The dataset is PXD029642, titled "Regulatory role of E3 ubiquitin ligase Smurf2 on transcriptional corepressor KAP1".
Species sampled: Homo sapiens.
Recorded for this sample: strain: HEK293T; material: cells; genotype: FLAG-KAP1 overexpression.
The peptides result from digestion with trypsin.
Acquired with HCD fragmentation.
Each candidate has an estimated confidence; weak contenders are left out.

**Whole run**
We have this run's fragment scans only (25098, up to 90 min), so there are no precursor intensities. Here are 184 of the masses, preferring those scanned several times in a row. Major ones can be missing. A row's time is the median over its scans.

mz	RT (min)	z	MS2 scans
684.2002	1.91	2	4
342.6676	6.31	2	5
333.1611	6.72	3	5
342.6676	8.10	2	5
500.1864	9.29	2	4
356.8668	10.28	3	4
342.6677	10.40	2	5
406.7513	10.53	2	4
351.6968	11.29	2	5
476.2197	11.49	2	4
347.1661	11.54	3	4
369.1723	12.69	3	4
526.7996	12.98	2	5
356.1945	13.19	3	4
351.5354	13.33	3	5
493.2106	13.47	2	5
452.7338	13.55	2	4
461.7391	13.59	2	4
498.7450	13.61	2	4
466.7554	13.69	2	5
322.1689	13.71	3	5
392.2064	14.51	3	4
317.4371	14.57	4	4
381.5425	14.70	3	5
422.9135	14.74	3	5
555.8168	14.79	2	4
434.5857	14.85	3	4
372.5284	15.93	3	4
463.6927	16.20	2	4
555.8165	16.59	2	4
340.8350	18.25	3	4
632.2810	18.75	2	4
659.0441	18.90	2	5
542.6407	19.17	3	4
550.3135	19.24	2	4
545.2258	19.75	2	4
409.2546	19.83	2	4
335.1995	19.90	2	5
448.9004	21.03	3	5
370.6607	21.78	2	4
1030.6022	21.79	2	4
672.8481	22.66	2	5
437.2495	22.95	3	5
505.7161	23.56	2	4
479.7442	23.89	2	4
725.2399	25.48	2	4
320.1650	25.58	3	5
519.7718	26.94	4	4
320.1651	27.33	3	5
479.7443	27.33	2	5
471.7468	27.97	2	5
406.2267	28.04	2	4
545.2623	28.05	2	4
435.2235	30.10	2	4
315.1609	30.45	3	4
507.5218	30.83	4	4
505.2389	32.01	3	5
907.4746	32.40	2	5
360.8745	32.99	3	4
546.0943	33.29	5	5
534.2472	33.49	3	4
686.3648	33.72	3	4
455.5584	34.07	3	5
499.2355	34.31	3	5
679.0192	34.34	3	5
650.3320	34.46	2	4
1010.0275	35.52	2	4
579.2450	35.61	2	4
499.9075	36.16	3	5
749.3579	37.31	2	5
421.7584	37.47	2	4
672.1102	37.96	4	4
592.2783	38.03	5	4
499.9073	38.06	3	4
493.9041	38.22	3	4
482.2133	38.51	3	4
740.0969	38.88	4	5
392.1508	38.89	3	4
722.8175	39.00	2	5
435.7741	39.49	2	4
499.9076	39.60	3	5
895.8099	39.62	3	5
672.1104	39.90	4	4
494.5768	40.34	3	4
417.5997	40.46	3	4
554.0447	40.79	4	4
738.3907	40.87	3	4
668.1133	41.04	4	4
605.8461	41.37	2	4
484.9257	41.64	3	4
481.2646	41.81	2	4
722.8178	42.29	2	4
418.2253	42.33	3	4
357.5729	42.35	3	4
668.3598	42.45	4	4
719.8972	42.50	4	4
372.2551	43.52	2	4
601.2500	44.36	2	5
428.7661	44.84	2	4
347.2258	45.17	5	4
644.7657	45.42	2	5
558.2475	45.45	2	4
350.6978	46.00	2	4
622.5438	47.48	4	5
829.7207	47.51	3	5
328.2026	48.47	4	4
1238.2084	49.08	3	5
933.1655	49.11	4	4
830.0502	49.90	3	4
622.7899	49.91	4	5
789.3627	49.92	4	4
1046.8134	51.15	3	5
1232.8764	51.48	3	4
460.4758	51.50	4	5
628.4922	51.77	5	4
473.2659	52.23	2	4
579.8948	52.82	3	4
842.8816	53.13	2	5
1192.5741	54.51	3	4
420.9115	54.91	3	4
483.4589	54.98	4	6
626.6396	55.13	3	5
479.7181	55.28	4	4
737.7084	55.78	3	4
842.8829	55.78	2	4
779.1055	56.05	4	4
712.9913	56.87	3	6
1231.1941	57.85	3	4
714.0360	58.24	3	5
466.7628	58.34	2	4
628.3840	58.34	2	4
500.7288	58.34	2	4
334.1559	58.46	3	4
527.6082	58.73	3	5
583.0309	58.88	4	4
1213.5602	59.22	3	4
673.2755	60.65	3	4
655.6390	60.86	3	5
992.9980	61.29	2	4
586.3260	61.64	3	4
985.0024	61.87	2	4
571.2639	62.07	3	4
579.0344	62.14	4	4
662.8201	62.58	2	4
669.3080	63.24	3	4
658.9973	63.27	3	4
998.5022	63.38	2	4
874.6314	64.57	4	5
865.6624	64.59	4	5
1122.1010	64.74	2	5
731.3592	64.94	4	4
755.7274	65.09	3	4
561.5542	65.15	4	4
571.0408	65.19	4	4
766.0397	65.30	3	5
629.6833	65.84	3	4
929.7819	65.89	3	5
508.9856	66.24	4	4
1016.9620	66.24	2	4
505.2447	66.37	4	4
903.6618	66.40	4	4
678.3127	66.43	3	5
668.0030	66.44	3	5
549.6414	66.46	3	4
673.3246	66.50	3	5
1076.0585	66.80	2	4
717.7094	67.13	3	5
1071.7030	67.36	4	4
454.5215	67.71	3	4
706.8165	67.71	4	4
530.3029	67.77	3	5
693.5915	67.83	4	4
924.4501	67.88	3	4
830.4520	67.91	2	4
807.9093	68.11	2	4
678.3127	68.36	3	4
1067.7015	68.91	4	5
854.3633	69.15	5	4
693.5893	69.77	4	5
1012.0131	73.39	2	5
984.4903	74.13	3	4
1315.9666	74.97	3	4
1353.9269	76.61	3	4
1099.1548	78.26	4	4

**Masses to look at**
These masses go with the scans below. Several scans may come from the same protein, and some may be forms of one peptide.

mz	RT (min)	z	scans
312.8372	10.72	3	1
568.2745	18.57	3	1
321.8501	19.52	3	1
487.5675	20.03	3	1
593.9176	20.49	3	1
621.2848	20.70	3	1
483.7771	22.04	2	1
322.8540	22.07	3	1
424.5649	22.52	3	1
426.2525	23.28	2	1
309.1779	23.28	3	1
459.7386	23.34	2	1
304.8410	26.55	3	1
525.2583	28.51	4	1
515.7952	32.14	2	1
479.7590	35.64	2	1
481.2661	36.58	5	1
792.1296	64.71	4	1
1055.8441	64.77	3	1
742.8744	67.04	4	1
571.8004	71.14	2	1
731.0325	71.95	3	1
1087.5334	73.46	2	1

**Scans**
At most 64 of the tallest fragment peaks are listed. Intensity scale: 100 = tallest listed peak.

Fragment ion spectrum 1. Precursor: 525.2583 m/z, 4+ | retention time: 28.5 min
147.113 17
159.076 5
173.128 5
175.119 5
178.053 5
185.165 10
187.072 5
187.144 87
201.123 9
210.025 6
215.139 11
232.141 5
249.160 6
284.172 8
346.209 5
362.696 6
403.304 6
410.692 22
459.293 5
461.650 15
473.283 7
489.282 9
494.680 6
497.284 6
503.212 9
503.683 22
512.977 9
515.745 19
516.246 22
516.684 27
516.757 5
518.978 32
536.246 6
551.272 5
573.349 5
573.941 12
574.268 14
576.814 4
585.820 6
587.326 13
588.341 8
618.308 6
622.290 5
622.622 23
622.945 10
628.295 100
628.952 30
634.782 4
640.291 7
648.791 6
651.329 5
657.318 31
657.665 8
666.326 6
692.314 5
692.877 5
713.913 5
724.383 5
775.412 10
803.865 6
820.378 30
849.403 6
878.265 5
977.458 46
Peak assignments:
175.119,y1 +R
232.141,y2 +G
473.283,y4 +LQ
587.326,y5 +N
724.383,y6 +H
362.696,y6(2+)
803.865,y13(2+)
536.246,y13(3+)
573.941,y14(3+) +L
628.295,y15(3+) +Y
215.139,b2 +TI
622.622,b15(3+)
187.144,a2
Candidates, best first:
1) TIYLC[Carbamidomethyl]RHGENEHNLQGR with an M+1 precursor [99%]

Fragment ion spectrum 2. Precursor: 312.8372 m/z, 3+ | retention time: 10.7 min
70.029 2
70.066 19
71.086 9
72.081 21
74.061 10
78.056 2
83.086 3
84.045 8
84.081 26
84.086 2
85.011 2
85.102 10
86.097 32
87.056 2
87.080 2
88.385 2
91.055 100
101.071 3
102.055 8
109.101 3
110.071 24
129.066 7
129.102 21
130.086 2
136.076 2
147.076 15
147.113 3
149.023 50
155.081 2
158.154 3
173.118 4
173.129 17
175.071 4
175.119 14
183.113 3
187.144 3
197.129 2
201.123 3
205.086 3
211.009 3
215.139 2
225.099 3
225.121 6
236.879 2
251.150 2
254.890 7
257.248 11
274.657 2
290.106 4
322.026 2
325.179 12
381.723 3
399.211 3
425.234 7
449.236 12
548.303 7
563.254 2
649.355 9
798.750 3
Peak assignments:
175.119,y1 +R
449.236,y3 +HH
225.121,y3(2+)
548.303,y4 +V
274.657,y4(2+)
649.355,y5 +T
325.179,y5(2+)
381.723,y6(2+) +L
425.234,y7(2+) +S
175.071,b2 +SS
147.076,a2
72.081,imm V
74.061,imm T
86.097,imm L/I
110.071,imm H
Candidates, best first:
1) SSLTVHHR [99%]

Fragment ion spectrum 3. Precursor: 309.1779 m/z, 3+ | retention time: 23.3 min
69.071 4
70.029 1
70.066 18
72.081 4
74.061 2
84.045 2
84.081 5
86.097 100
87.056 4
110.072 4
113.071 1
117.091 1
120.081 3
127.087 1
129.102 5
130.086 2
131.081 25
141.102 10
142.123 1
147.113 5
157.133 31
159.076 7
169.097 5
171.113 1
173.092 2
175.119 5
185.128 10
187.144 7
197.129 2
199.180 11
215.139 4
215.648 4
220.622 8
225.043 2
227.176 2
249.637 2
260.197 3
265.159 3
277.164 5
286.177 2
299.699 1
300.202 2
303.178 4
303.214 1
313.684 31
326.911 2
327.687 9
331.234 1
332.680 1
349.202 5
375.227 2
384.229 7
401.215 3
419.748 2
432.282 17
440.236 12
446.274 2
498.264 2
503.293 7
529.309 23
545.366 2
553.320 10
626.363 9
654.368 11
Peak assignments:
175.119,y1 +R
303.178,y2 +Q
440.236,y3 +H
220.622,y3(2+)
553.320,y4 +L
277.164,y4(2+)
654.368,y5 +T
327.687,y5(2+)
384.229,y6(2+) +L
419.748,y7(2+) +A
159.076,b2 +SA
375.227,y6-H2O(2+)
131.081,a2
157.133,int AL-CO
185.128,int AL
187.144,int LT-CO
197.129,int LT-H2O
215.139,int LT
286.177,int ALT
74.061,imm T
84.045,imm Q-NH3
86.097,imm L/I
110.072,imm H
Candidates, best first:
1) SALTLHQR [99%]

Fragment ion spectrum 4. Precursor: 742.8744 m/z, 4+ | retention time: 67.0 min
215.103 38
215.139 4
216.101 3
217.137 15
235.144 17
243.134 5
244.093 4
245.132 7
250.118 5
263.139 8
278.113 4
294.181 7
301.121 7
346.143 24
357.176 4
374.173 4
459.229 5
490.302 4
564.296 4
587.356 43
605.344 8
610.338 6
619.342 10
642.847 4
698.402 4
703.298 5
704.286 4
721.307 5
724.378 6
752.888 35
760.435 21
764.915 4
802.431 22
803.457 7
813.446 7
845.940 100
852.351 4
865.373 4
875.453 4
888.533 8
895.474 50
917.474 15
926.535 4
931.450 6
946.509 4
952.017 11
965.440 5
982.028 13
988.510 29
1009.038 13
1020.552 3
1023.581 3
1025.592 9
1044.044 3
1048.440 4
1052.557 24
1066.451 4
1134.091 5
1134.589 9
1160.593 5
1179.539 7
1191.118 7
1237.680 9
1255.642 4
Peak assignments:
760.435,y6
888.533,y7 +K
1025.592,y8 +H
642.847,y10(2+) +C[Carbamidomethyl]V
724.378,y11(2+) +Y
752.888,y12(2+) +G
802.431,y13(2+) +V
845.940,y14(2+) +S
564.296,y14(3+)
895.474,y15(2+) +V
952.017,y16(2+) +L
1009.038,y17(2+) +N
1052.557,y18(2+) +S
1134.091,y19(2+) +Y
1191.118,y20(2+) +N
1255.642,y21(2+) +E
215.103,b2 +DV
346.143,b3 +M
459.229,b4 +L
865.373,b7 +ENY
1066.451,b9 +SN
1179.539,b10 +L
1044.044,y18-NH3(2+)
1048.440,b9-H2O
215.139,int LE-CO
217.137,int ML-CO
243.134,int LE
244.093,int EN
245.132,int ML
250.118,int NY-CO
278.113,int NY
357.176,int LEN
374.173,int MLE
1134.589,y19(2+) iso1
Candidates, best first:
1) DVMLENYSNLVSVGYC[Carbamidomethyl]VHKPEVIFR [99%]

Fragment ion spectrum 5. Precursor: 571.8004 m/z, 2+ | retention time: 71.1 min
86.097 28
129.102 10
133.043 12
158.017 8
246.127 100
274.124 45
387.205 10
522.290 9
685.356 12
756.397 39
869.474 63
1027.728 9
Peak assignments:
522.290,y4
685.356,y5 +Y
756.397,y6 +A
869.474,y7 +L
274.124,b2 +C[Carbamidomethyl]L
387.205,b3 +L
129.102,y1-H2O
133.043,a1
246.127,a2
86.097,imm L/I
Candidates, best first:
1) C[Carbamidomethyl]LLAYFLDK [99%]

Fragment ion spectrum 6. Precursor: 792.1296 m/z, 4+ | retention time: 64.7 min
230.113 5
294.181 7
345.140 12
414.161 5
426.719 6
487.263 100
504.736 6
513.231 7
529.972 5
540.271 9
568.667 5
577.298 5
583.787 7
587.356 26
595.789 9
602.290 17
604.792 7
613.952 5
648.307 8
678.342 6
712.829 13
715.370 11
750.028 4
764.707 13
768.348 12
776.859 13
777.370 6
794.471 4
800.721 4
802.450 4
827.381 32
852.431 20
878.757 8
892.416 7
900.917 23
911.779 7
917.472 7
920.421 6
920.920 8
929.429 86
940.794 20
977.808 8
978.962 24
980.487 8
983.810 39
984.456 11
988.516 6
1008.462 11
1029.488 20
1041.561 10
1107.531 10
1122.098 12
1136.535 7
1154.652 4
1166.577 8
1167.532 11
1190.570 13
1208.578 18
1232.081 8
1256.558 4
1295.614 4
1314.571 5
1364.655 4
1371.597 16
Peak assignments:
487.263,y4
602.290,y5 +D
715.370,y6 +L
852.431,y7 +H
426.719,y7(2+)
980.487,y8 +Q
1166.577,y9 +W
583.787,y9(2+)
1295.614,y10 +E
648.307,y10(2+)
712.829,y11(2+) +E
776.859,y12(2+) +Q
827.381,y13(2+) +T
900.917,y14(2+) +F
929.429,y15(2+) +G
978.962,y16(2+) +V
1029.488,y17(2+) +T
1136.535,y19(2+) +DV
800.721,y20(3+) +K
878.757,y22(3+) +SF
911.779,y23(3+) +V
940.794,y24(3+) +S
983.810,y25(3+) +E
345.140,b3 +SQE
1008.462,b9
504.736,b9(2+)
1107.531,b10 +V
1208.578,b11 +T
604.792,b11(2+)
1364.655,b13 +VG
768.348,y12-NH3(2+)
920.421,y15-H2O(2+)
920.920,y15-NH3(2+)
414.161,b4-H2O
513.231,b5-H2O
1190.570,b11-H2O
595.789,b11-H2O(2+)
230.113,int TQ
Candidates, best first:
1) SQESVSFKDVTVGFTQEEWQHLDPSQR with an M+1 precursor [99%]

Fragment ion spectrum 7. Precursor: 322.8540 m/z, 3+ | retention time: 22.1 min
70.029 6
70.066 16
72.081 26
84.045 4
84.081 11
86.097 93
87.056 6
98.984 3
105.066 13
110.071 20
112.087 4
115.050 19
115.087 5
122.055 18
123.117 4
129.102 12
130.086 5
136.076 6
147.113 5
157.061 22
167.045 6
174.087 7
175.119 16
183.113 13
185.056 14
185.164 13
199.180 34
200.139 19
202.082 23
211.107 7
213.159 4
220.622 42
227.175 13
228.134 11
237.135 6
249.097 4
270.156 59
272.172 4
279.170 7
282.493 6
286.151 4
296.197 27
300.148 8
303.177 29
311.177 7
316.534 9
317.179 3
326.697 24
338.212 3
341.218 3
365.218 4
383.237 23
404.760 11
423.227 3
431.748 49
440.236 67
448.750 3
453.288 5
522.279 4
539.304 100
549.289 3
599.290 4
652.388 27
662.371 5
Peak assignments:
175.119,y1 +R
303.177,y2 +Q
440.236,y3 +H
220.622,y3(2+)
539.304,y4 +V
270.156,y4(2+)
652.388,y5 +I
326.697,y5(2+)
383.237,y6(2+) +L
202.082,b2 +SN
286.151,y2-NH3
522.279,y4-NH3
431.748,y7-NH3(2+)
185.056,b2-NH3
174.087,a2
317.179,p-NH3(3+)
185.164,int IV-CO
199.180,int LI-CO
200.139,int NL-CO
213.159,int IV
227.175,int LI
228.134,int NL
237.135,int VH
341.218,int NLI
72.081,imm V
84.045,imm Q-NH3
86.097,imm L/I
87.056,imm N
110.071,imm H
112.087,imm R-NH3
Candidates, best first:
1) SNLIVHQR [80%]
2) SNLLVHQR [20%]

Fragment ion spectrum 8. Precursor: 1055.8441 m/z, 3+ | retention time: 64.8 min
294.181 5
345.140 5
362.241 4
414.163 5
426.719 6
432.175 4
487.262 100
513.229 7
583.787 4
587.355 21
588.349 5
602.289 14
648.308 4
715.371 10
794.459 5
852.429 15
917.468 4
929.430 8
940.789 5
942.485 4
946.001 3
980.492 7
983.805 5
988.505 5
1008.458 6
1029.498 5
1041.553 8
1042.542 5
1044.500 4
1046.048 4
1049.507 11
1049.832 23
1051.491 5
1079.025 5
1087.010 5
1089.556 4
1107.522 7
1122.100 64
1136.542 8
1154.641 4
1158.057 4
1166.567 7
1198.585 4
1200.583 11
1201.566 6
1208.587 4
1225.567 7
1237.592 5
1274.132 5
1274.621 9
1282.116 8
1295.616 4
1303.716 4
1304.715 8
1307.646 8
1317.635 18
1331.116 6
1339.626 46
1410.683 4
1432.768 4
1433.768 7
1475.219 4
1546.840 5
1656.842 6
Peak assignments:
487.262,y4
602.289,y5 +D
715.371,y6 +L
852.429,y7 +H
426.719,y7(2+)
980.492,y8 +Q
1166.567,y9 +W
583.787,y9(2+)
1295.616,y10 +E
648.308,y10(2+)
929.430,y15(2+)
1029.498,y17(2+) +TV
1079.025,y18(2+) +V
1136.542,y19(2+) +D
1200.583,y20(2+) +K
1274.132,y21(2+) +F
1317.635,y22(2+) +S
1410.683,y24(2+) +SV
940.789,y24(3+)
1475.219,y25(2+) +E
983.805,y25(3+)
345.140,b3 +SQE
432.175,b4 +S
1008.458,b9
1107.522,b10 +V
1208.587,b11 +T
1307.646,b12 +V
1225.567,b21(2+)
1282.116,b22(2+) +L
1339.626,b23(2+) +D
414.163,b4-H2O
513.229,b5-H2O
1331.116,b23-NH3(2+)
1049.507,p-H2O(3+)
1049.832,p-NH3(3+)
Candidates, best first:
1) SQESVSFKDVTVGFTQEEWQHLDPSQR with an M+1 precursor [90%]

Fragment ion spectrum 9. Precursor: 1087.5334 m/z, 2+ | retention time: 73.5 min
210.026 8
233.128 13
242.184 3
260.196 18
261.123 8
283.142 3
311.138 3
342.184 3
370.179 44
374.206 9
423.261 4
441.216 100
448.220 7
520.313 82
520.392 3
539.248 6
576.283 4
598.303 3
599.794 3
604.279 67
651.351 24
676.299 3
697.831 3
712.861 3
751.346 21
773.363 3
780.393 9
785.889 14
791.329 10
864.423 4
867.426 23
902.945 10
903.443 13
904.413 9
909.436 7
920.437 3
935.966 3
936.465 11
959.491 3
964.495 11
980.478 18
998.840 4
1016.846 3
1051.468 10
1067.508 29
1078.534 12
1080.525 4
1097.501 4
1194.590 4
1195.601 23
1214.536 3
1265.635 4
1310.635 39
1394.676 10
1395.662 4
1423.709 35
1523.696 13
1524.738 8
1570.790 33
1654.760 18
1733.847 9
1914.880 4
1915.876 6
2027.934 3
Peak assignments:
260.196,y2 +LK
423.261,y3 +Y
520.313,y4 +P
651.351,y5 +M
780.393,y6 +E
909.436,y7 +E
980.478,y8 +A
1067.508,y9 +S
1195.601,y10 +K
598.303,y10(2+)
1310.635,y11 +D
1423.709,y12 +L
1570.790,y13 +F
785.889,y13(2+)
1733.847,y14 +Y
867.426,y14(2+)
902.945,y15(2+) +A
959.491,y16(2+) +L
370.179,b3 +C[Pyro-carbamidomethyl]LL
441.216,b4 +A
604.279,b5 +Y
751.346,b6 +F
864.423,b7 +L
1194.590,b10 +DKS
1265.635,b11 +A
1394.676,b12 +E
697.831,b12(2+)
1523.696,b13 +E
1654.760,b14 +M
1914.880,b16 +PY
2027.934,b17 +L
242.184,y2-H2O
342.184,a3
576.283,a5
1078.534,p-H2O(2+)
233.128,int PY-CO
261.123,int PY
283.142,int YF-CO
311.138,int YF
374.206,int PYL
539.248,int YFLD
903.443,y15(2+) iso1
1915.876,b16 iso1
Candidates, best first:
1) C[Pyro-carbamidomethyl]LLAYFLDKSAEEMPYLK [75%]

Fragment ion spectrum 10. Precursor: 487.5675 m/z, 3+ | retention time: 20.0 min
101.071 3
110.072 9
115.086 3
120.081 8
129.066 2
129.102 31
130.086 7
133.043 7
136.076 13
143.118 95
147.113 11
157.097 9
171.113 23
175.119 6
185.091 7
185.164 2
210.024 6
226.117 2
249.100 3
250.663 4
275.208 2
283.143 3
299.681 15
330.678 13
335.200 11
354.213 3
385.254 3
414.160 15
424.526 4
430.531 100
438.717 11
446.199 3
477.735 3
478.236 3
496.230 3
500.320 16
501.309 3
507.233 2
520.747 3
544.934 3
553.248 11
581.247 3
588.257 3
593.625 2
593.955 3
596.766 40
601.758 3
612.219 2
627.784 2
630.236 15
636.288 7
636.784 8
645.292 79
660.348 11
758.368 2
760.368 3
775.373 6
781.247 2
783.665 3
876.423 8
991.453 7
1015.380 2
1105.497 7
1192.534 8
Peak assignments:
147.113,y1 +K
275.208,y2 +K
500.320,y4 +PQ
250.663,y4(2+)
660.348,y5 +C[Carbamidomethyl]
330.678,y5(2+)
775.373,y6 +D
876.423,y7 +T
438.717,y7(2+)
991.453,y8 +D
496.230,y8(2+)
1105.497,y9 +N
553.248,y9(2+)
1192.534,y10 +S
596.766,y10(2+)
645.292,y11(2+) +P
430.531,y11(3+)
171.113,b2 +GL
129.102,y1-H2O
130.086,y1-NH3
385.254,y3-H2O
588.257,y10-NH3(2+)
636.288,y11-H2O(2+)
636.784,y11-NH3(2+)
143.118,a2
157.097,int PS-CO
185.091,int PS
226.117,int PQ
354.213,int PQK
414.160,int PSND
630.236,int PSNDTD
101.071,imm Q
133.043,imm C(cam)
Candidates, best first:
1) GLPSNDTDC[Carbamidomethyl]PQKK with an M+1 precursor [99%]

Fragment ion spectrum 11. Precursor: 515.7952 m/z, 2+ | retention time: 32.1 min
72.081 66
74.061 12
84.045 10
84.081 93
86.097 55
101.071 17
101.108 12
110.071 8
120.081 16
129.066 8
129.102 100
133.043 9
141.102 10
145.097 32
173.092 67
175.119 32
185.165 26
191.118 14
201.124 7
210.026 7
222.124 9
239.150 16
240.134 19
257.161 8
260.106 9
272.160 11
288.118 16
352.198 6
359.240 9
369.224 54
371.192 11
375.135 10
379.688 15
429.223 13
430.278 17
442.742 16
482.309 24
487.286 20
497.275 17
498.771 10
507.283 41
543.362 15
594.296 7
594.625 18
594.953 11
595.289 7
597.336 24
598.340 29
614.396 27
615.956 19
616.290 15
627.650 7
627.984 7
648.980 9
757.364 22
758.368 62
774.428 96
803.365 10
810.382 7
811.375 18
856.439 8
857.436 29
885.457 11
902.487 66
Peak assignments:
175.119,y1 +R
359.240,y3 +AL
430.278,y4 +A
543.362,y5 +L
614.396,y6 +A
774.428,y7 +C[Carbamidomethyl]
902.487,y8 +Q
257.161,b2 +KQ
885.457,y8-NH3
239.150,b2-H2O
240.134,b2-NH3
101.108,a1
507.283,p-NH3(2+)
84.045,imm Q-NH3
84.081,imm K-NH3
86.097,imm L/I
101.071,imm Q
133.043,imm C(cam)
Candidates, best first:
1) KQC[Carbamidomethyl]ALAALR [99%]

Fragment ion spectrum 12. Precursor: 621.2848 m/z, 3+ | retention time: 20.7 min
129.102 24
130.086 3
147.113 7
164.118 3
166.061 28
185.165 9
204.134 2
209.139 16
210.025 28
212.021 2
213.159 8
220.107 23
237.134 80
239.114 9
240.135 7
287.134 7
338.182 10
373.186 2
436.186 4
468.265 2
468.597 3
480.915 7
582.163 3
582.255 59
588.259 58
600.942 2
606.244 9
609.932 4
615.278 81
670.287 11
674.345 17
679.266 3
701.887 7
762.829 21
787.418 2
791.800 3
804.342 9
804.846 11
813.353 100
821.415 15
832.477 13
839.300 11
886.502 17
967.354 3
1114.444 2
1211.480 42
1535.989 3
Peak assignments:
147.113,y1 +K
436.186,y3 +C[Carbamidomethyl]E
679.266,y5 +NE
839.300,y6 +C[Carbamidomethyl]
967.354,y7 +Q
1211.480,y9 +PF
606.244,y9(2+)
670.287,y10(2+) +K
762.829,y12(2+) +GQ
813.353,y13(2+) +T
588.259,y14(3+) +H
237.134,b2 +VH
338.182,b3 +T
129.102,y1-H2O
130.086,y1-NH3
804.342,y13-H2O(2+)
804.846,y13-NH3(2+)
209.139,a2
615.278,p-H2O(3+)
239.114,int HT
287.134,int TGQ
373.186,int PFQ
Candidates, best first:
1) VHTGQKPFQC[Carbamidomethyl]NEC[Carbamidomethyl]EK [99%]

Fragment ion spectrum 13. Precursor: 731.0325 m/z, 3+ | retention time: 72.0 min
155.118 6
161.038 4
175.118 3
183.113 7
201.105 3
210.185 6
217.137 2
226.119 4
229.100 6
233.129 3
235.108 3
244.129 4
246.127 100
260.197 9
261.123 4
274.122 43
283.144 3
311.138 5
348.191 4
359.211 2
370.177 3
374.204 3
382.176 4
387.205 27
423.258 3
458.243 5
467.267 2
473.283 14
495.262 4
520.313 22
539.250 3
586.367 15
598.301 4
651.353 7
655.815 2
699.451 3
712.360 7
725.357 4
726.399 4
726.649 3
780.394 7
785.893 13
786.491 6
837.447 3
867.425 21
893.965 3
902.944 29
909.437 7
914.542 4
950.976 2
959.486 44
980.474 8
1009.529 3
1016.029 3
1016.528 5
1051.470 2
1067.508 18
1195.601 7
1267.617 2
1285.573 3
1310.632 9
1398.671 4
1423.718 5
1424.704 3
Peak assignments:
260.197,y2 +LK
423.258,y3 +Y
520.313,y4 +P
651.353,y5 +M
780.394,y6 +E
909.437,y7 +E
980.474,y8 +A
1067.508,y9 +S
1195.601,y10 +K
598.301,y10(2+)
1310.632,y11 +D
655.815,y11(2+)
1423.718,y12 +L
712.360,y12(2+)
785.893,y13(2+) +F
867.425,y14(2+) +Y
902.944,y15(2+) +A
959.486,y16(2+) +L
1016.029,y17(2+) +L
274.122,b2 +C[Carbamidomethyl]L
387.205,b3 +L
458.243,b4 +A
950.976,y16-NH3(2+)
246.127,a2
359.211,a3
725.357,p-NH3(3+)
201.105,int MP-CO
229.100,int MP
233.129,int PY-CO
235.108,int AY
244.129,int DK
261.123,int PY
283.144,int YF-CO
311.138,int YF
348.191,int LAY
374.204,int PYL
382.176,int AYF
495.262,int LAYF
539.250,int YFLD
1016.528,y17(2+) iso1
Candidates, best first:
1) C[Carbamidomethyl]LLAYFLDKSAEEMPYLK [99%]

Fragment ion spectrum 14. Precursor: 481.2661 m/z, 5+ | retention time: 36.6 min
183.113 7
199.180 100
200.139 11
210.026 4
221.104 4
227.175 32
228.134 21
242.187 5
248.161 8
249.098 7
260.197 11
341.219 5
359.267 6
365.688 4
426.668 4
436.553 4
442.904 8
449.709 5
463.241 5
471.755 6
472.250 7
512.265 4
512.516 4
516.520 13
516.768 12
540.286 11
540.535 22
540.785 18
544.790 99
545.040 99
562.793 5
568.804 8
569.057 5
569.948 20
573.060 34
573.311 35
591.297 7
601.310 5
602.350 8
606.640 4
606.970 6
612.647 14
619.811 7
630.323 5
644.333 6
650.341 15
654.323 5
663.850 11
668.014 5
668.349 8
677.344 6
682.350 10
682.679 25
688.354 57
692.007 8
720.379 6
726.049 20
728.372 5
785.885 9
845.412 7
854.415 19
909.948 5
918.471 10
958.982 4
Peak assignments:
260.197,y2 +LK
359.267,y3 +V
602.350,y5 +NE
663.850,y11(2+)
442.904,y11(3+)
728.372,y12(2+) +E
785.885,y13(2+) +D
854.415,y14(2+) +H
569.948,y14(3+)
918.471,y15(2+) +K
612.647,y15(3+)
650.341,y16(3+) +I
688.354,y17(3+) +N
726.049,y18(3+) +L
227.175,b2 +LL
242.187,y2-H2O
845.412,y14-H2O(2+)
909.948,y15-NH3(2+)
199.180,a2
200.139,int LN-CO
228.134,int LN
341.219,int LLN
Candidates, best first:
1) LLLNIKHDETHTQEKNEVLK [99%]

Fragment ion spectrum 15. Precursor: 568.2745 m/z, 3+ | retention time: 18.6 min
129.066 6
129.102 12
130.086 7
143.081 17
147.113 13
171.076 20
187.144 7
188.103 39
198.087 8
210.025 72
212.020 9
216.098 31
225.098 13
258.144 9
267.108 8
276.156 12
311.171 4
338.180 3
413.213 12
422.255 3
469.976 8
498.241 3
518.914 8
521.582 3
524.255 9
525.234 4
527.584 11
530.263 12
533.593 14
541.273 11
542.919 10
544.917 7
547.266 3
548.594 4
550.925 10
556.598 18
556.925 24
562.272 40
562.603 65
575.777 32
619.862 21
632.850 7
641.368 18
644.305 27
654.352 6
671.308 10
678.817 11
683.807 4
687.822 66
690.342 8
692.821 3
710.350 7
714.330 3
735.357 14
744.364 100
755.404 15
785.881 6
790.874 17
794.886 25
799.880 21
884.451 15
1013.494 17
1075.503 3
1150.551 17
Peak assignments:
147.113,y1 +K
276.156,y2 +E
413.213,y3 +H
541.273,y4 +Q
654.352,y5 +L
755.404,y6 +T
884.451,y7 +E
1013.494,y8 +E
1150.551,y9 +H
575.777,y9(2+)
644.305,y10(2+) +H
687.822,y11(2+) +S
744.364,y12(2+) +L
794.886,y13(2+) +T
530.263,y13(3+)
216.098,b2 +NT
525.234,b9(2+)
714.330,b12(2+) +LQH
129.102,y1-H2O
130.086,y1-NH3
258.144,y2-H2O
498.241,y8-H2O(2+)
678.817,y11-H2O(2+)
735.357,y12-H2O(2+)
785.881,y13-H2O(2+)
198.087,b2-H2O
311.171,b3-H2O
188.103,a2
562.272,p-H2O(3+)
562.603,p-NH3(3+)
225.098,int SH
267.108,int HE
338.180,int LSH
Candidates, best first:
1) NTLSHHEETLQHEK [99%]

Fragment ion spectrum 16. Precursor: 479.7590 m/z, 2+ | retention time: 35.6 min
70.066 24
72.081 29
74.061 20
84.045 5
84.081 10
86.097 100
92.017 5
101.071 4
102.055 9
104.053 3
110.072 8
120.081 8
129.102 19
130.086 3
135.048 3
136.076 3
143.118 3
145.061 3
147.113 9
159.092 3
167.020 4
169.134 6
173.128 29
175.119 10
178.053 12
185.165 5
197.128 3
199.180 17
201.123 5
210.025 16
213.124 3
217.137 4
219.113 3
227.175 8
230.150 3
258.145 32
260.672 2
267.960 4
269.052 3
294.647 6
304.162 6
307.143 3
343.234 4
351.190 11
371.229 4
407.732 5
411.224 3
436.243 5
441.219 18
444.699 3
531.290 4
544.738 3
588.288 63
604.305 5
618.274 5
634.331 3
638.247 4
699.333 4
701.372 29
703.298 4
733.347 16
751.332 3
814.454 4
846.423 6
Peak assignments:
175.119,y1 +R
304.162,y2 +E
441.219,y3 +H
588.288,y4 +F
294.647,y4(2+)
701.372,y5 +I
351.190,y5(2+)
814.454,y6 +L
407.732,y6(2+)
436.243,y7(2+) +G
145.061,b2 +SG
258.145,b3 +L
371.229,b4 +I
230.150,a3
343.234,a4
199.180,int LI-CO
227.175,int LI
84.045,imm E-H2O
86.097,imm L/I
102.055,imm E
110.072,imm H
120.081,imm F
Candidates, best first:
1) SGLIFHER [99%]

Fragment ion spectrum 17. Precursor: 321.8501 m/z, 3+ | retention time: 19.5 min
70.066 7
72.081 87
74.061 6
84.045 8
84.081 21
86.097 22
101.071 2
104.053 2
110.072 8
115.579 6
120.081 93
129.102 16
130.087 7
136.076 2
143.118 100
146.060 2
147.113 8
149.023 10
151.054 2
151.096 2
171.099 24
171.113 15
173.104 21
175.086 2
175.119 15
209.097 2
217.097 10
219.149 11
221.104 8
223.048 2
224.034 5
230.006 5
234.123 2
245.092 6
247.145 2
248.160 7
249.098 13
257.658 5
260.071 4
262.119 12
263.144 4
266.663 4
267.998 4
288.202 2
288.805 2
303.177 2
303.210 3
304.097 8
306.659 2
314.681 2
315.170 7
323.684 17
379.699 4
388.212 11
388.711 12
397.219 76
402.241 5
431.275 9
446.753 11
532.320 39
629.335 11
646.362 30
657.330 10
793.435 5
Peak assignments:
175.119,y1 +R
303.210,y2 +K
431.275,y3 +Q
532.320,y4 +T
266.663,y4(2+)
646.362,y5 +N
323.684,y5(2+)
793.435,y6 +F
397.219,y6(2+)
446.753,y7(2+) +V
171.113,b2 +AV
257.658,y4-H2O(2+)
629.335,y5-NH3
314.681,y5-H2O(2+)
315.170,y5-NH3(2+)
388.212,y6-H2O(2+)
388.711,y6-NH3(2+)
143.118,a2
219.149,int VF-CO
234.123,int FN-CO
247.145,int VF
262.119,int FN
72.081,imm V
74.061,imm T
84.045,imm Q-NH3
84.081,imm K-NH3
101.071,imm Q
120.081,imm F
Candidates, best first:
1) AVFNTQKR [99%]

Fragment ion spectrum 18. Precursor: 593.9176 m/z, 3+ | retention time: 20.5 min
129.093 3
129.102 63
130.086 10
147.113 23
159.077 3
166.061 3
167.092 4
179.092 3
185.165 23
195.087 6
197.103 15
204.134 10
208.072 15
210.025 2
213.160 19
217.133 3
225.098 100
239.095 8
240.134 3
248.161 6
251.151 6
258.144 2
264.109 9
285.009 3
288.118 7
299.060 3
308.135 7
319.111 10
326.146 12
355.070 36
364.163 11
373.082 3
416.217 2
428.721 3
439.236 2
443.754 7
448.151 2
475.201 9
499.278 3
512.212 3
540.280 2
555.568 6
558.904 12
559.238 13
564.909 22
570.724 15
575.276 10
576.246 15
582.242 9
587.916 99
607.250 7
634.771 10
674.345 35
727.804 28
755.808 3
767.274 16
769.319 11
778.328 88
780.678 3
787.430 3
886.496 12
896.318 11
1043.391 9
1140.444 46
Peak assignments:
147.113,y1 +K
204.134,y2 +G
364.163,y3 +C[Carbamidomethyl]
607.250,y5 +NE
767.274,y6 +C[Carbamidomethyl]
896.318,y7 +E
1043.391,y8 +F
1140.444,y9 +P
570.724,y9(2+)
634.771,y10(2+) +K
727.804,y12(2+) +GE
778.328,y13(2+) +T
564.909,y14(3+) +H
225.098,b2 +SH
326.146,b3 +T
512.212,b5 +GE
129.102,y1-H2O
130.086,y1-NH3
475.201,y4-H2O
769.319,y13-H2O(2+)
308.135,b3-H2O
197.103,a2
587.916,p-H2O(3+)
159.077,int TG
240.134,int EK-H2O
258.144,int EK
288.118,int TGE
416.217,int TGEK
Candidates, best first:
1) SHTGEKPFEC[Carbamidomethyl]NEC[Carbamidomethyl]GK [99%]

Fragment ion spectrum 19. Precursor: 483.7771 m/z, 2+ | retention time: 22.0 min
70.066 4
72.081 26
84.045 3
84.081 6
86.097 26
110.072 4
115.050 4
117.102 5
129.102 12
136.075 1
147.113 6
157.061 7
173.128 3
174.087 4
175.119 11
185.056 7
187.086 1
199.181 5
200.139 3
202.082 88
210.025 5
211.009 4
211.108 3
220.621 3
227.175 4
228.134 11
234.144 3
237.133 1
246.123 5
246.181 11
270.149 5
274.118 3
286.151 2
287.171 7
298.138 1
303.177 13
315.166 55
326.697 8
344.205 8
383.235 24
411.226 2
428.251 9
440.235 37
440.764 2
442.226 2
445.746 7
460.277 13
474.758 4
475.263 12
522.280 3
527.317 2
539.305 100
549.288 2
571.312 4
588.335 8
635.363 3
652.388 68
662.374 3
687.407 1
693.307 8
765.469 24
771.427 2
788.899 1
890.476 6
Peak assignments:
175.119,y1 +R
303.177,y2 +Q
440.235,y3 +H
539.305,y4 +V
652.388,y5 +I
326.697,y5(2+)
765.469,y6 +L
383.235,y6(2+)
202.082,b2 +SN
315.166,b3 +L
428.251,b4 +I
527.317,b5 +V
286.151,y2-NH3
522.280,y4-NH3
635.363,y5-NH3
185.056,b2-NH3
298.138,b3-NH3
411.226,b4-NH3
174.087,a2
287.171,a3
475.263,p-NH3(2+)
199.181,int LI-CO
200.139,int NL-CO
227.175,int LI
228.134,int NL
237.133,int VH
72.081,imm V
84.045,imm Q-NH3
86.097,imm L/I
110.072,imm H
Candidates, best first:
1) SNLIVHQR [80%]
2) SNLLVHQR [20%]

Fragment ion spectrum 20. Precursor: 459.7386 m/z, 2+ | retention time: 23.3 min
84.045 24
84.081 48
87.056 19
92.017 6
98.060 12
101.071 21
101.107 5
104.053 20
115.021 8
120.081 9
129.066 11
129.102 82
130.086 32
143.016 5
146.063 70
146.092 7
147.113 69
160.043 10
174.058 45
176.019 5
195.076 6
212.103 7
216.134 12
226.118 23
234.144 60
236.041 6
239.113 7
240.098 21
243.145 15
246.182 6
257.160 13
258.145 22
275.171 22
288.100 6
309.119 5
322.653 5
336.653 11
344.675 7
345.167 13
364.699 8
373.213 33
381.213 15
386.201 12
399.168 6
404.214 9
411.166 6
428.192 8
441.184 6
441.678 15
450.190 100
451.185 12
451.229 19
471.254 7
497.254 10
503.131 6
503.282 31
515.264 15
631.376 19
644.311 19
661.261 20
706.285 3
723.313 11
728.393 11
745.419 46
Peak assignments:
147.113,y1 +K
275.171,y2 +Q
404.214,y3 +E
503.282,y4 +V
631.376,y5 +K
745.419,y6 +N
373.213,y6(2+)
174.058,b1 +[Acetyl]-M
288.100,b2 +N
515.264,b4 +KV
644.311,b5 +E
322.653,b5(2+)
129.102,y1-H2O
130.086,y1-NH3
257.160,y2-H2O
258.145,y2-NH3
386.201,y3-H2O
728.393,y6-NH3
364.699,y6-NH3(2+)
399.168,b3-NH3
497.254,b4-H2O
146.063,a1
451.229,p-NH3(2+)
243.145,int NK
471.254,int NKVE
84.045,imm E-H2O
84.081,imm K-NH3
87.056,imm N
101.071,imm Q
101.107,imm K
104.053,imm M
Candidates, best first:
1) [Acetyl]-MNKVEQK [99%]

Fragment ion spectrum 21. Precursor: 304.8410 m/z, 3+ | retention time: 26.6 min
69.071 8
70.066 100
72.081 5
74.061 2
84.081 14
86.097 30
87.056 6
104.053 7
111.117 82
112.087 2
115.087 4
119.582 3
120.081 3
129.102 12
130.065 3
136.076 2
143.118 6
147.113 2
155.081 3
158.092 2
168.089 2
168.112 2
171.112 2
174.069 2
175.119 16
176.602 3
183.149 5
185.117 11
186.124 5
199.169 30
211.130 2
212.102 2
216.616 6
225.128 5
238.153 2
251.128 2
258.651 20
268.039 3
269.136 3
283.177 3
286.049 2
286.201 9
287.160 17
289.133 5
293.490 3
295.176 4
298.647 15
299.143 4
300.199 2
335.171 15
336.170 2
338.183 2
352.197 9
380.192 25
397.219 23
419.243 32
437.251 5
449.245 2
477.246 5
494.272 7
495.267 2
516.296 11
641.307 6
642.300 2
Peak assignments:
175.119,y1 +R
419.243,y3 +LM
516.296,y4 +P
258.651,y4(2+)
186.124,b2 +KG
283.177,b3 +P
397.219,b4 +N
494.272,b5 +P
158.092,y1-NH3
289.133,y2-NH3
168.112,b2-H2O
380.192,b4-NH3
477.246,b5-NH3
295.176,b6-H2O(2+)
155.081,int GP
212.102,int PN
70.066,imm P
84.081,imm K-NH3
86.097,imm L/I
87.056,imm N
104.053,imm M
112.087,imm R-NH3
Candidates, best first:
1) KGPNPLMR [99%]

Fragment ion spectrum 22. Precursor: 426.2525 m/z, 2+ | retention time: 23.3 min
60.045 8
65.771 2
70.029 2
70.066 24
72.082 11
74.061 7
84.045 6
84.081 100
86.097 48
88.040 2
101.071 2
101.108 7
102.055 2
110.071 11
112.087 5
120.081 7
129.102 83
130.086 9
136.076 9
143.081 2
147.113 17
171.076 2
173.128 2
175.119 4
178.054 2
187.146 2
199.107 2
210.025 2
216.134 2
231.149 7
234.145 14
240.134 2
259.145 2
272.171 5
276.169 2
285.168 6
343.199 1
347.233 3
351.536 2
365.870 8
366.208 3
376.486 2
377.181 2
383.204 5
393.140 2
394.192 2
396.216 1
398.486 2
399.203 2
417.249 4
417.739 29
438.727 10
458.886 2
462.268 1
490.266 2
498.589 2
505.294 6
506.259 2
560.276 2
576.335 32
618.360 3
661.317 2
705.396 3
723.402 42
Peak assignments:
147.113,y1 +K
234.145,y2 +S
505.294,y5 +SAL
576.335,y6 +A
723.402,y7 +F
276.169,b2 +KF
618.360,b6
705.396,b7 +S
129.102,y1-H2O
130.086,y1-NH3
216.134,y2-H2O
259.145,b2-NH3
101.108,a1
417.249,p-H2O(2+)
417.739,p-NH3(2+)
343.199,int ASAL
377.181,int FASA
60.045,imm S
84.081,imm K-NH3
86.097,imm L/I
120.081,imm F
Candidates, best first:
1) KFASALSK [99%]

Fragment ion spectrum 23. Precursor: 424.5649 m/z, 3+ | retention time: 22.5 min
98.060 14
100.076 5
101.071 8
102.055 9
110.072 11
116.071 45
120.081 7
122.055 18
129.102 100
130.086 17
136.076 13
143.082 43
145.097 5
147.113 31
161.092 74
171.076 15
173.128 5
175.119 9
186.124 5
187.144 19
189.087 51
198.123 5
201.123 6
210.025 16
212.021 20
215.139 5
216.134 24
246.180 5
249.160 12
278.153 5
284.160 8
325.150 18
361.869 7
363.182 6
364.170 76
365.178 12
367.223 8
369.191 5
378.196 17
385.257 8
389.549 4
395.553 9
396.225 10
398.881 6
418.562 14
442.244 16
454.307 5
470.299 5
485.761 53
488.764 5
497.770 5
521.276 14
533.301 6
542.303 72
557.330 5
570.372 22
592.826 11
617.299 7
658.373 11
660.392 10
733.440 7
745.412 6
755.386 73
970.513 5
Peak assignments:
147.113,y1 +K
278.153,y2 +M
521.276,y5 +GVS
755.386,y7 +PH
378.196,y7(2+)
442.244,y8(2+) +K
970.513,y9 +S
485.761,y9(2+)
542.303,y10(2+) +L
361.869,y10(3+)
592.826,y11(2+) +T
395.553,y11(3+)
189.087,b2 +ST
497.770,b10(2+)
129.102,y1-H2O
130.086,y1-NH3
369.191,y7-H2O(2+)
533.301,y10-H2O(2+)
171.076,b2-H2O
284.160,b3-H2O
488.764,b10-H2O(2+)
161.092,a2
418.562,p-H2O(3+)
173.128,int LS-CO
187.144,int TL-CO
198.123,int SK-H2O
201.123,int LS
215.139,int TL
216.134,int SK
110.072,imm H
Candidates, best first:
1) STLSKPHGVSMK [99%]

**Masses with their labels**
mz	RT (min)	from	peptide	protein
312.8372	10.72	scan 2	SSLTVHHR	ZNF33A (or a close relative)
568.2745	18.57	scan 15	NTLSHHEETLQHEK	ZNF33A
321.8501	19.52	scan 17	AVFNTQKR	ZNF33A
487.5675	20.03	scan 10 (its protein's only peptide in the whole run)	GLPSNDTDC[Carbamidomethyl]PQKK with an M+1 precursor	ZNF343 (rests on one peptide)
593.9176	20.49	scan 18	SHTGEKPFEC[Carbamidomethyl]NEC[Carbamidomethyl]GK	ZNF33A (or a close relative)
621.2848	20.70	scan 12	VHTGQKPFQC[Carbamidomethyl]NEC[Carbamidomethyl]EK	ZNF33A
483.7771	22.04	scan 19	SNLIVHQR (I or L uncertain)	ZNF33A (or a close relative)
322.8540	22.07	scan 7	SNLIVHQR (I or L uncertain)	ZNF33A (or a close relative)
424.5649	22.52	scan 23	STLSKPHGVSMK	ZNF33A
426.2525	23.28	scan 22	KFASALSK	PFKFB3
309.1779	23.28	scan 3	SALTLHQR	ZNF33A (or a close relative)
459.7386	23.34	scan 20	[Acetyl]-MNKVEQK	ZNF33A
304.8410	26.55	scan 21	KGPNPLMR	PFKFB3
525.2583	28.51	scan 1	TIYLC[Carbamidomethyl]RHGENEHNLQGR with an M+1 precursor	PFKFB3
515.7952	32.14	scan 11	KQC[Carbamidomethyl]ALAALR	PFKFB3 (or a close relative)
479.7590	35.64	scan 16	SGLIFHER	ZNF33A
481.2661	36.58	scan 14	LLLNIKHDETHTQEKNEVLK	ZNF33A
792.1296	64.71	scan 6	SQESVSFKDVTVGFTQEEWQHLDPSQR with an M+1 precursor	ZNF33A
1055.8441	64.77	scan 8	SQESVSFKDVTVGFTQEEWQHLDPSQR with an M+1 precursor	ZNF33A
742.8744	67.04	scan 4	DVMLENYSNLVSVGYC[Carbamidomethyl]VHKPEVIFR	ZNF33A
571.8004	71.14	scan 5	C[Carbamidomethyl]LLAYFLDK	PFKFB3 (or a close relative)
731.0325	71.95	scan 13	C[Carbamidomethyl]LLAYFLDKSAEEMPYLK	PFKFB3
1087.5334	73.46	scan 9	C[Pyro-carbamidomethyl]LLAYFLDKSAEEMPYLK (uncertain)	PFKFB3, if the peptide is right

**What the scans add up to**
- Scans 1, 5, 11, 13, 21 and 22: 6 peptides of 6-phosphofructo-2-kinase/fructose-2,6-bisphosphatase 3 (PFKFB3, Q16875). These scans cover residues 100-108, 248-264, 277-284, 394-411 and 451-458 of its 520 residues. 2 of the peptides could also come from a close relative. Scan 9 may belong here too.
- Scans 2, 3, 4, 6, 7, 8, 12, 14, 15, 16, 17, 18, 19, 20 and 23: 13 peptides of Zinc finger protein 33A (ZNF33A, Q06730). These scans cover residues 1-34, 39-63, 175-194, 197-210, 231-238, 287-298, 349-363, 377-391, 397-404, 677-684, 705-712 and 761-768 of its 810 residues. 4 of the peptides could also come from a close relative.